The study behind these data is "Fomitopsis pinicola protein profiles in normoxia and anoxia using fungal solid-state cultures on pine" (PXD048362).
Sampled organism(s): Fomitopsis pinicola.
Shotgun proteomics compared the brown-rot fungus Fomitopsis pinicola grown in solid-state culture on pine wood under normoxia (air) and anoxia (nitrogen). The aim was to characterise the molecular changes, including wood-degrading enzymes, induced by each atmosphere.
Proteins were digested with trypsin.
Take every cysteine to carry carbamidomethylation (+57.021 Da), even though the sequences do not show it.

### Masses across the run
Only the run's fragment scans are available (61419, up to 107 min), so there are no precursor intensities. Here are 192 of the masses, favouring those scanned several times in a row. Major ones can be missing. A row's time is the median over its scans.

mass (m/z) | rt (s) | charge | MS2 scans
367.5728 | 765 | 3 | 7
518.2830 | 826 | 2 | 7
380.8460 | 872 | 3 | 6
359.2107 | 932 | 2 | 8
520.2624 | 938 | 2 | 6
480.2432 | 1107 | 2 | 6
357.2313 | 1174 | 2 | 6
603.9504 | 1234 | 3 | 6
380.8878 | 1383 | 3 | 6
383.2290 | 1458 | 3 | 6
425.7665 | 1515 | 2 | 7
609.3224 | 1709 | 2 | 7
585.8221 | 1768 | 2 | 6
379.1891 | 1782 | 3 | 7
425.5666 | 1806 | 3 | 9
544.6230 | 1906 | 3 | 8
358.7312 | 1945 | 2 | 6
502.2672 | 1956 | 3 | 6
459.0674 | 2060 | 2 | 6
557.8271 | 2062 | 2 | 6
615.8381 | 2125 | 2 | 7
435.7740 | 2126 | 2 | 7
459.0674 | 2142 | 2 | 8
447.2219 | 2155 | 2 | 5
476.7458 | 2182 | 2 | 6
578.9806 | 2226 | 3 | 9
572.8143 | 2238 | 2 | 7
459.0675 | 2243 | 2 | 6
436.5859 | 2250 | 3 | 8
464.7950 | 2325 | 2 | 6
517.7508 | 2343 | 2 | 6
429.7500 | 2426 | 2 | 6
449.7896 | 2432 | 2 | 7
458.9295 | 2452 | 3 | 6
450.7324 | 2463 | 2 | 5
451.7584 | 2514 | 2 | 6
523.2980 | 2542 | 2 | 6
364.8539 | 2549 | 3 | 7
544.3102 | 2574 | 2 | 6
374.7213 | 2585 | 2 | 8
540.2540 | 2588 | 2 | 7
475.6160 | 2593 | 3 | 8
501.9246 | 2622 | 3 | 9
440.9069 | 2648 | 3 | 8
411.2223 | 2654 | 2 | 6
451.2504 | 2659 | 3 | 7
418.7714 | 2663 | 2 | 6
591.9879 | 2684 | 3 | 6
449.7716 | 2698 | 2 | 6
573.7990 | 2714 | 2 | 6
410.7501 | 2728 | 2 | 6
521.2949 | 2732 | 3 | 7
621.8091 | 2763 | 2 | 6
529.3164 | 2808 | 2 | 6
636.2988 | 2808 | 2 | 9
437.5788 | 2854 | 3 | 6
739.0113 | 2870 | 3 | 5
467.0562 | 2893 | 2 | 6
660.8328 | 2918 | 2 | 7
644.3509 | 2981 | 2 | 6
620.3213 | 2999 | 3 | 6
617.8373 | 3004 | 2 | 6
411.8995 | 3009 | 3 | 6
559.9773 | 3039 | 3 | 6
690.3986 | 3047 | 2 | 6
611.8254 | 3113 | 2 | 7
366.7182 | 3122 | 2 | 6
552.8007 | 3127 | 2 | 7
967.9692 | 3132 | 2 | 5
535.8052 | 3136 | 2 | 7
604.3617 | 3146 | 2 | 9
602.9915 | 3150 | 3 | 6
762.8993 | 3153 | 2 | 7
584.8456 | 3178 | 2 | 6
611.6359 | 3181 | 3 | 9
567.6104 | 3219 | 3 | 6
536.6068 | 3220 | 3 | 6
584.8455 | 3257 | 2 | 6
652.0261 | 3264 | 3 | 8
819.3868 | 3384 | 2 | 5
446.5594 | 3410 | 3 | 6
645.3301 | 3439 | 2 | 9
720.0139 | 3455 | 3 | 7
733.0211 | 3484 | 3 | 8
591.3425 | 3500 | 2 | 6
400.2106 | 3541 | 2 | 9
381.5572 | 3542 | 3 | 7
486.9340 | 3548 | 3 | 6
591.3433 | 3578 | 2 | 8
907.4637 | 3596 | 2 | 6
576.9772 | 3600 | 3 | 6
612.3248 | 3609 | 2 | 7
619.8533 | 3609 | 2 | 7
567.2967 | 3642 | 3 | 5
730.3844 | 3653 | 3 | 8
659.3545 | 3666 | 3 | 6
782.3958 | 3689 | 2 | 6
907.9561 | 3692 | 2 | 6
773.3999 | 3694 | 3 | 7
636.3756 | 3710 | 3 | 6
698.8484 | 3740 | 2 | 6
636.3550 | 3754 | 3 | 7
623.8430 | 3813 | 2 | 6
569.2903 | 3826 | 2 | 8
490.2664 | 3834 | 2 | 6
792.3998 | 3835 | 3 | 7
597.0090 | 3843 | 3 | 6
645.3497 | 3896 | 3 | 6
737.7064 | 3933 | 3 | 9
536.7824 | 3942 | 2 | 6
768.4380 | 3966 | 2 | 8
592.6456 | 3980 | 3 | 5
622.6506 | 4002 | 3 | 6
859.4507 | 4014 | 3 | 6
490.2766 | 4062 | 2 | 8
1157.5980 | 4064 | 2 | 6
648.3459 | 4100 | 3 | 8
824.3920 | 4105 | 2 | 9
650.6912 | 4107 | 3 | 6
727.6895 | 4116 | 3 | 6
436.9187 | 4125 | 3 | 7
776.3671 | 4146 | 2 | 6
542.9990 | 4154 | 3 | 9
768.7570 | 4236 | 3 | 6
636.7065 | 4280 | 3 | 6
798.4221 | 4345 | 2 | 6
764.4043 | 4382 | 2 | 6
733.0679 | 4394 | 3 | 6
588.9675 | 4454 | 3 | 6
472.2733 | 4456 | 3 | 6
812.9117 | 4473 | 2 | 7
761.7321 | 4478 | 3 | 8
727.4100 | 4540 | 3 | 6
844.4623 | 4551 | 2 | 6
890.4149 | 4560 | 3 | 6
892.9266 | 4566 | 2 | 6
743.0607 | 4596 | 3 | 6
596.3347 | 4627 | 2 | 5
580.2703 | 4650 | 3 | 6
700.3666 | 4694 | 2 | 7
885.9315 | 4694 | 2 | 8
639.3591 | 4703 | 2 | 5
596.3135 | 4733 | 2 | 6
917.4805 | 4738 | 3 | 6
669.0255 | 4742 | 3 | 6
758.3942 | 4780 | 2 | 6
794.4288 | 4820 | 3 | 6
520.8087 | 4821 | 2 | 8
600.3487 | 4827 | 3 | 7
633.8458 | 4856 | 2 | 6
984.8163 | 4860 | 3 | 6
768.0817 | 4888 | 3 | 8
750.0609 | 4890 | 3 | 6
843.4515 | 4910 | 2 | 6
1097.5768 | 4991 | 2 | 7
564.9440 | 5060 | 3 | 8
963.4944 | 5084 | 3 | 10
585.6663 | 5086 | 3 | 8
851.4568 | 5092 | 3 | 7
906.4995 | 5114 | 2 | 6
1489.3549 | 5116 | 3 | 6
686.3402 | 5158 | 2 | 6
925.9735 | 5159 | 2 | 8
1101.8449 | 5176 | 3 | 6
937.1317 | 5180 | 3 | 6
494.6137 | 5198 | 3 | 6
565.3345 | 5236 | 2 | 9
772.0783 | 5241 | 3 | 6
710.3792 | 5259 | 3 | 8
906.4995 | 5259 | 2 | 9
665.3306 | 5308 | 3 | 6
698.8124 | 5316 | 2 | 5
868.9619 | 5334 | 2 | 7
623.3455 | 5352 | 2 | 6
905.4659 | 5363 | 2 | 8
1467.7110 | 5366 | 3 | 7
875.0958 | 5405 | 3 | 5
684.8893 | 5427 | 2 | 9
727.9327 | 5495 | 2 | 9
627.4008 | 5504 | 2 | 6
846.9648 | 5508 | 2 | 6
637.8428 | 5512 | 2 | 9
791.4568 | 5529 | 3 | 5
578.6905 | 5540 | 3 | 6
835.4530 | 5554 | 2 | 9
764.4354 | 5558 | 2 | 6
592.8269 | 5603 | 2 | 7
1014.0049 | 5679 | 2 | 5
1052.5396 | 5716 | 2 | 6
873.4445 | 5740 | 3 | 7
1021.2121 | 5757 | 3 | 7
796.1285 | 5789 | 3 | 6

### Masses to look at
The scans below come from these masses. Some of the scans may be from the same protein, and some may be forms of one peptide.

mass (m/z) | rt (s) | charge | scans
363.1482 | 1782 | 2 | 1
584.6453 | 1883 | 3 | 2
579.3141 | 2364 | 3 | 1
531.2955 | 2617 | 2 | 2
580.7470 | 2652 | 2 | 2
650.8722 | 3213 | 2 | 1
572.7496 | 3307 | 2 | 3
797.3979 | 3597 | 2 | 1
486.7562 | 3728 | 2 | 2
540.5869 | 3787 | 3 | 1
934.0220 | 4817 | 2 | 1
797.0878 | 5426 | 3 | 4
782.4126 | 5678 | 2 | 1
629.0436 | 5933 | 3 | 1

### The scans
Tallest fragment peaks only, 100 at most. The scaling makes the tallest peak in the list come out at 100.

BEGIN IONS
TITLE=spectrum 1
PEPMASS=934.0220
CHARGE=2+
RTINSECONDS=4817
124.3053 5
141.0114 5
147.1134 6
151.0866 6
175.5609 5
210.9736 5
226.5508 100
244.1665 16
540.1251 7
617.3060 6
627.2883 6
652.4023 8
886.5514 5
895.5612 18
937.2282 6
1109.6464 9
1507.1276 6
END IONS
ID: LGSCGGLIDVPVGTVVVPK
Confidence: 60%
Alternatives: other (prob. 40%)
Ions assigned: 147.1134 -> y1; 244.1665 -> y2; 895.5612 -> y9; 1109.6464 -> y11; 627.2883 -> b7-H2O

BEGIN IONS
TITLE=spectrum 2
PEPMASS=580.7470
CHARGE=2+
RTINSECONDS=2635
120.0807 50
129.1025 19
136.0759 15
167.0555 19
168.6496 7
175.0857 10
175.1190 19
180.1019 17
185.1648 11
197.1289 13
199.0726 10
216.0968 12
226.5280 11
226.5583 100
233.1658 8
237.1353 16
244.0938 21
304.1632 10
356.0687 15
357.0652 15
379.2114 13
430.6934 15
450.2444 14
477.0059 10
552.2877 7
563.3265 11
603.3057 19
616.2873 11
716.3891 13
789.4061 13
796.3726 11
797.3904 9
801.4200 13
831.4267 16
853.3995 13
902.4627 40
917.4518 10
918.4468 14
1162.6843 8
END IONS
ID: NEGPM[+15.9949]FM[+15.9949]FR
Confidence: 99%
Ions assigned: 175.1190 -> y1; 616.2873 -> y4; 430.6934 -> y6++; 244.0938 -> b2; 853.3995 -> y7-CH4SO; 216.0968 -> a2; 120.0807 -> imm. F

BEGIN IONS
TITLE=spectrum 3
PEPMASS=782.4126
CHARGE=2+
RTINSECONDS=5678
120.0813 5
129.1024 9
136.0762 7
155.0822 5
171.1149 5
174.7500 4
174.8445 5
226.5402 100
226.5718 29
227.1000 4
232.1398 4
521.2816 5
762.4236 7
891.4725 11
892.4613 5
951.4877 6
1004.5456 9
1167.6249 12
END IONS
ID: LGPEYLEQIFGAAR
Confidence: 90%
Ions assigned: 521.2816 -> y5; 762.4236 -> y7; 891.4725 -> y8; 1004.5456 -> y9; 1167.6249 -> y10; 171.1149 -> b2; 120.0813 -> imm. F; 136.0762 -> imm. Y

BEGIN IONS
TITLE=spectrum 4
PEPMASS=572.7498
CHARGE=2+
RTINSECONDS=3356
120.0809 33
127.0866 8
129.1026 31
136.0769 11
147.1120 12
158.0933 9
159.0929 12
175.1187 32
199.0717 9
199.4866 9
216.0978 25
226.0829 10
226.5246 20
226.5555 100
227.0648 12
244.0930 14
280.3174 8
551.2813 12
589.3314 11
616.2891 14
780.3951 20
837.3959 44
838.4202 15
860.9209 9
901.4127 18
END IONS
Relative to scan 2, this peptide measures about 15.99 Da lighter. Recurring here: scan 2's b2, y1 and y4.
ID: NEGPMFM[+15.9949]FR
Confidence: 80%
Alternatives: NEGPM[+15.9949]FMFR (prob. 10%)
Too few site-determining ions to place the modification firmly.
Ions assigned for the first candidate: 175.1187 -> y1; 616.2891 -> y4; 901.4127 -> y7; 244.0930 -> b2; 158.0933 -> y1-NH3; 226.0829 -> b2-H2O; 227.0648 -> b2-NH3; 216.0978 -> a2; 120.0809 -> imm. F

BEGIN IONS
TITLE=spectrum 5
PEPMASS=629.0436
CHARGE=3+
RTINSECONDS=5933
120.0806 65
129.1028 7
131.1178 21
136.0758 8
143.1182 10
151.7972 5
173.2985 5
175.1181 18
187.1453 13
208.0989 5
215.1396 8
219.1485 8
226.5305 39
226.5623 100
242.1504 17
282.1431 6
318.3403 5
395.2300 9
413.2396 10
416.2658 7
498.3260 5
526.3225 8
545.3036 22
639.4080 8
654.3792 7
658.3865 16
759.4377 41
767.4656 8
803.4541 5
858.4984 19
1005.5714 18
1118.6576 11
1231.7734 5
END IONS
ID: LQPTTILIFVTLEQLR
Confidence: 99%
Ions assigned: 175.1181 -> y1; 416.2658 -> y3; 545.3036 -> y4; 658.3865 -> y5; 759.4377 -> y6; 858.4984 -> y7; 1005.5714 -> y8; 1118.6576 -> y9; 242.1504 -> b2; 654.3792 -> b6; 767.4656 -> b7; 187.1453 -> int TI-CO; 215.1396 -> int TI; 413.2396 -> int PTTI; 526.3225 -> int PTTIL; 639.4080 -> int PTTILI; 120.0806 -> imm. F

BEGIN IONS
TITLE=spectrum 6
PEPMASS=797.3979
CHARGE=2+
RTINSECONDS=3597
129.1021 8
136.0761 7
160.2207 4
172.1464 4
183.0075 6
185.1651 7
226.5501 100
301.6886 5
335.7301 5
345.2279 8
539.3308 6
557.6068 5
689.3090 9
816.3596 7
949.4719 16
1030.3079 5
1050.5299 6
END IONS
ID: QGGTSTIFINDDGLR
Confidence: 60%
Alternatives: other (prob. 40%)
Ions assigned: 345.2279 -> y3; 689.3090 -> y6; 949.4719 -> y8

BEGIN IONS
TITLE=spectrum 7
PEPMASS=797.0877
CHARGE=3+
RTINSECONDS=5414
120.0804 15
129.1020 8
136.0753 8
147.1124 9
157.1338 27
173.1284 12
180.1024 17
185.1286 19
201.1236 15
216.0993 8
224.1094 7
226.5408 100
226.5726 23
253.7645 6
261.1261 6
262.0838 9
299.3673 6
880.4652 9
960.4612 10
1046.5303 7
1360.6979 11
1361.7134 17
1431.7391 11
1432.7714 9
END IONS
ID: AILM[+15.9949]NASQLASYDFFKAELLK
Confidence: 90%
Ions assigned: 147.1124 -> y1; 1360.6979 -> y11; 1431.7391 -> y12; 880.4652 -> y15++; 1046.5303 -> y18++; 185.1286 -> b2; 129.1020 -> y1-H2O; 157.1338 -> a2; 120.0804 -> imm. F; 136.0753 -> imm. Y

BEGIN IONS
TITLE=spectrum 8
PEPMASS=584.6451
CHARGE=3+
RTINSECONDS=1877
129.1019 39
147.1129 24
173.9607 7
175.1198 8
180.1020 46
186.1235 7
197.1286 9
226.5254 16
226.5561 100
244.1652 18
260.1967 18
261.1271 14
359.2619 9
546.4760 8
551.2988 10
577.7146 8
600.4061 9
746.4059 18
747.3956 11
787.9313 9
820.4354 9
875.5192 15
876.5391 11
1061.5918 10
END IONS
ID: IM[+15.9949]SASGKDASSTLQVIK
Confidence: 99%
Ions assigned: 147.1129 -> y1; 260.1967 -> y2; 359.2619 -> y3; 244.1652 -> y4++; 600.4061 -> y5; 875.5192 -> y8; 1061.5918 -> y10; 746.4059 -> y15++; 261.1271 -> b2; 129.1019 -> y1-H2O; 197.1286 -> b2-CH4SO

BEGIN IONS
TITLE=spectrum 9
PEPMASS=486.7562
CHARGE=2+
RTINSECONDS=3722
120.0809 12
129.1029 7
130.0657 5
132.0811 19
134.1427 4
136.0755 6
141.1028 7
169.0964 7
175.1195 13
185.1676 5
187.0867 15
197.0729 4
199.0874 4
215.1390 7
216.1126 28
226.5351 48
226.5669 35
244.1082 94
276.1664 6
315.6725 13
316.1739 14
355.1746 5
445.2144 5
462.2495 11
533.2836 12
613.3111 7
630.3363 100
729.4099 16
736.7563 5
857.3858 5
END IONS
ID: GWVPAWTR
Confidence: 99%
Ions assigned: 175.1195 -> y1; 276.1664 -> y2; 462.2495 -> y3; 533.2836 -> y4; 630.3363 -> y5; 315.6725 -> y5++; 729.4099 -> y6; 244.1082 -> b2; 613.3111 -> y5-NH3; 216.1126 -> a2; 141.1028 -> int PA-CO; 169.0964 -> int PA; 355.1746 -> int PAW

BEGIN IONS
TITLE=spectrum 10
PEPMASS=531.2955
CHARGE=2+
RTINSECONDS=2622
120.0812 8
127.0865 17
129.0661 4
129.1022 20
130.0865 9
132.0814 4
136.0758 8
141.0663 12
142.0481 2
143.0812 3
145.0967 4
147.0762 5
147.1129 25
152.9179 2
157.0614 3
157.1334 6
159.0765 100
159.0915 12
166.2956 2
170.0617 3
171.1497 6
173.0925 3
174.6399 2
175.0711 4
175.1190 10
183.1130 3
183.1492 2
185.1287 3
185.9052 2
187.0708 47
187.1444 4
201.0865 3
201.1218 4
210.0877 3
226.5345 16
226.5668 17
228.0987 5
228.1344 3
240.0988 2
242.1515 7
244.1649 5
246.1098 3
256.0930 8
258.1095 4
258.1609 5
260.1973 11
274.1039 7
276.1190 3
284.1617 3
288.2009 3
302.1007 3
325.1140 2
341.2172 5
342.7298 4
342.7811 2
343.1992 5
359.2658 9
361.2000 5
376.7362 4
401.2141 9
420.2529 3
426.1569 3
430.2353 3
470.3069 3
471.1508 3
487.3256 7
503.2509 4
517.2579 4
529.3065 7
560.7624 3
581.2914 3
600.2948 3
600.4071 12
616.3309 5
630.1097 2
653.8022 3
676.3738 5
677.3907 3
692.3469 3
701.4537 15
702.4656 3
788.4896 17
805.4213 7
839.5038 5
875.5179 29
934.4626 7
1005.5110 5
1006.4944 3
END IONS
Against scan 8, the neutral mass is about 690.34 Da lighter. Shared peaks include scan 8's y1, y2, y3, y5 and y8.
ID: DASSTLQVIK
Confidence: 99%
Ions assigned: 147.1129 -> y1; 260.1973 -> y2; 359.2658 -> y3; 487.3256 -> y4; 600.4071 -> y5; 701.4537 -> y6; 788.4896 -> y7; 875.5179 -> y8; 187.0708 -> b2; 274.1039 -> b3; 129.1022 -> y1-H2O; 130.0865 -> y1-NH3; 256.0930 -> b3-H2O; 159.0765 -> a2; 246.1098 -> a3; 147.0762 -> int SS-CO; 157.0614 -> int SS-H2O; 175.0711 -> int SS; 228.1344 -> int QV; 242.1515 -> int LQ; 258.1095 -> int SST-H2O; 276.1190 -> int SST; 341.2172 -> int LQV; 343.1992 -> int TLQ

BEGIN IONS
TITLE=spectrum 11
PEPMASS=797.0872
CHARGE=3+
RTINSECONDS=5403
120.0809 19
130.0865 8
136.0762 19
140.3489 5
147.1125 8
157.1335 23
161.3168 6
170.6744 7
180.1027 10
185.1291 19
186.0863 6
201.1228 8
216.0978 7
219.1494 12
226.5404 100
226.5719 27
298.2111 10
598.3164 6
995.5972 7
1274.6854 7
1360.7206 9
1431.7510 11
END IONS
Same precursor as scan 7 and at about the same time. Shared peaks include scan 7's b2, y1, y11 and y12.
ID: AILM[+15.9949]NASQLASYDFFKAELLK
Confidence: 90%
Ions assigned: 147.1125 -> y1; 995.5972 -> y8; 1360.7206 -> y11; 1431.7510 -> y12; 185.1291 -> b2; 298.2111 -> b3; 130.0865 -> y1-NH3; 157.1335 -> a2; 186.0863 -> int NA; 216.0978 -> int SQ; 120.0809 -> imm. F; 136.0762 -> imm. Y

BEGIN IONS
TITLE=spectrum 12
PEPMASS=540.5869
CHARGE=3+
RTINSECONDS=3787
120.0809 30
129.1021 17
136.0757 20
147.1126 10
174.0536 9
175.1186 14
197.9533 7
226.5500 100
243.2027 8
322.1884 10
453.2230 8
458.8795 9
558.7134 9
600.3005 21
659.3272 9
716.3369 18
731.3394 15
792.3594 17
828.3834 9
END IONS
ID: TSFRNEGPMFMFR
Confidence: 99%
Ions assigned: 175.1186 -> y1; 322.1884 -> y2; 453.2230 -> y3; 600.3005 -> y4; 731.3394 -> y5; 828.3834 -> y6; 716.3369 -> y11++; 792.3594 -> b7; 120.0809 -> imm. F

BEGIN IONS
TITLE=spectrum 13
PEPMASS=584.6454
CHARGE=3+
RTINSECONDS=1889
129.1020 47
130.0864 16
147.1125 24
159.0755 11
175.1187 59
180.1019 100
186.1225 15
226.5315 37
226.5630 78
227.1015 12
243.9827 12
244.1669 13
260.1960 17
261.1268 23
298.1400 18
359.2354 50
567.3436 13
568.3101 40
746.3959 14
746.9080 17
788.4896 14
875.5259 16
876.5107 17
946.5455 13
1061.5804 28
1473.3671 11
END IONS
The same precursor as scan 8 and at about the same time. Recurring here: scan 8's b2, y1, y2, y4++, y8, y10 and y15++.
ID: IM[+15.9949]SASGKDASSTLQVIK
Confidence: 99%
Ions assigned: 147.1125 -> y1; 260.1960 -> y2; 244.1669 -> y4++; 788.4896 -> y7; 875.5259 -> y8; 946.5455 -> y9; 1061.5804 -> y10; 746.3959 -> y15++; 261.1268 -> b2; 129.1020 -> y1-H2O; 130.0864 -> y1-NH3

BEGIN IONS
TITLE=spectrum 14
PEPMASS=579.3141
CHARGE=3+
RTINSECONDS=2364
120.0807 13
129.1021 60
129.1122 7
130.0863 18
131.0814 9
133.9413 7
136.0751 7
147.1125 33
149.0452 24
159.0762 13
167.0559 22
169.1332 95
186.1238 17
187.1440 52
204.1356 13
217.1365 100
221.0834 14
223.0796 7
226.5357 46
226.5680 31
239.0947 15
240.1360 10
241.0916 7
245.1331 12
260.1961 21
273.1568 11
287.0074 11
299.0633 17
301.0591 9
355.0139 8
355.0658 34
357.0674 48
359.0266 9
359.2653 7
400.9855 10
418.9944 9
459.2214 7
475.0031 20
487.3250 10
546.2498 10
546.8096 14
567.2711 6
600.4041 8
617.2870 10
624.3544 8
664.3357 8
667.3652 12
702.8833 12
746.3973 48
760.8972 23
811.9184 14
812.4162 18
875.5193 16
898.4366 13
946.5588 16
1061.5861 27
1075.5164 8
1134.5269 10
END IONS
Relative to scan 8, the neutral mass is about 15.99 Da lighter. The peaks in common include scan 8's y1, y2, y3, y5, y8, y10 and y15++. Moved by the same mass: scan 8's b2 to 245.1331.
ID: IMSASGKDASSTLQVIK
Confidence: 99%
Ions assigned: 147.1125 -> y1; 260.1961 -> y2; 359.2653 -> y3; 487.3250 -> y4; 600.4041 -> y5; 875.5193 -> y8; 946.5588 -> y9; 1061.5861 -> y10; 667.3652 -> y13++; 702.8833 -> y14++; 746.3973 -> y15++; 811.9184 -> y16++; 245.1331 -> b2; 129.1021 -> y1-H2O; 130.0863 -> y1-NH3; 217.1365 -> a2; 273.1568 -> int SGK; 812.4162 -> y16++ M+1

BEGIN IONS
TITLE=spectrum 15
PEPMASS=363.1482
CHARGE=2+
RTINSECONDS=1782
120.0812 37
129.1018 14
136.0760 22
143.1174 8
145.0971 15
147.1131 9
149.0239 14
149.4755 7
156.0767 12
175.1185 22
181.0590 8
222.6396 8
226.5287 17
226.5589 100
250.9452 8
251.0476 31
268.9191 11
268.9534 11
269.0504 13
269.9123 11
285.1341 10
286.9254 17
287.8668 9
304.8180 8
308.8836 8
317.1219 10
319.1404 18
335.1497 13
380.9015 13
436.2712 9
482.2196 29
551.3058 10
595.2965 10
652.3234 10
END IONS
ID: no peptide assigned

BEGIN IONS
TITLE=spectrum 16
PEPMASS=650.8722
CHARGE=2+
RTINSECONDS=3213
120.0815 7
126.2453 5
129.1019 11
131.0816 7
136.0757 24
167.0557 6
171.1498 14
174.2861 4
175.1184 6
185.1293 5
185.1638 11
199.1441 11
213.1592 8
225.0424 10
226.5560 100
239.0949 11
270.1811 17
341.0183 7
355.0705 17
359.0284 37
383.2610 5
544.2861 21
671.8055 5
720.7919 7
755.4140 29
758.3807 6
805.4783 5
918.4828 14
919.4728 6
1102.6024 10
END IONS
ID: VVALYPQNIAGR
Confidence: 90%
Ions assigned: 175.1184 -> y1; 755.4140 -> y7; 918.4828 -> y8; 1102.6024 -> y10; 199.1441 -> b2; 270.1811 -> b3; 383.2610 -> b4; 171.1498 -> a2; 136.0757 -> imm. Y

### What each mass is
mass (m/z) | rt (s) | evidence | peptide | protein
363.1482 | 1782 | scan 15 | unknown | -
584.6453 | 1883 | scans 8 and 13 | IM[+15.9949]SASGKDASSTLQVIK | Mitochondrial carrier (S8DV41)
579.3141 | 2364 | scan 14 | IMSASGKDASSTLQVIK | Mitochondrial carrier (S8DV41)
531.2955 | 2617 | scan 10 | DASSTLQVIK | Mitochondrial carrier (S8DV41)
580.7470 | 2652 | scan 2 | NEGPM[+15.9949]FM[+15.9949]FR | Mitochondrial carrier (S8DV41)
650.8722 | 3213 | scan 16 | VVALYPQNIAGR | CNH domain-containing protein (S8G638)
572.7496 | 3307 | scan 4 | NEGPMFM[+15.9949]FR (site uncertain) | Mitochondrial carrier (S8DV41)
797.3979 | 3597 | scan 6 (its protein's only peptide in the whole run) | QGGTSTIFINDDGLR (uncertain) | Uncharacterized protein (S8E055), if the peptide is right (rests on one peptide)
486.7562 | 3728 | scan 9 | GWVPAWTR | Mitochondrial carrier (S8DV41)
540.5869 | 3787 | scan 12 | TSFRNEGPMFMFR | Mitochondrial carrier (S8DV41)
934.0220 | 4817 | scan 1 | LGSCGGLIDVPVGTVVVPK (uncertain) | Nucleoside phosphorylase domain-containing protein (S8DXI0), if the peptide is right
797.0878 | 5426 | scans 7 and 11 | AILM[+15.9949]NASQLASYDFFKAELLK | Mitochondrial carrier (S8DV41)
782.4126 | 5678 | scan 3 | LGPEYLEQIFGAAR | CNH domain-containing protein (S8G638)
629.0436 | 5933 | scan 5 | LQPTTILIFVTLEQLR | Mitochondrial carrier (S8DV41)

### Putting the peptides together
- Scans 2, 4, 5, 7, 8, 9, 10, 11, 12, 13 and 14: 7 peptides of Mitochondrial carrier (FOMPIDRAFT_1133094, S8DV41, Fomitopsis schrenkii). These scans cover residues 187-207 and 243-296 of its 308 residues.
- Scans 3 and 16: 2 peptides of CNH domain-containing protein (FOMPIDRAFT_147836, S8G638, Fomitopsis schrenkii). These scans cover residues 470-481 and 723-736 of its 1039 residues.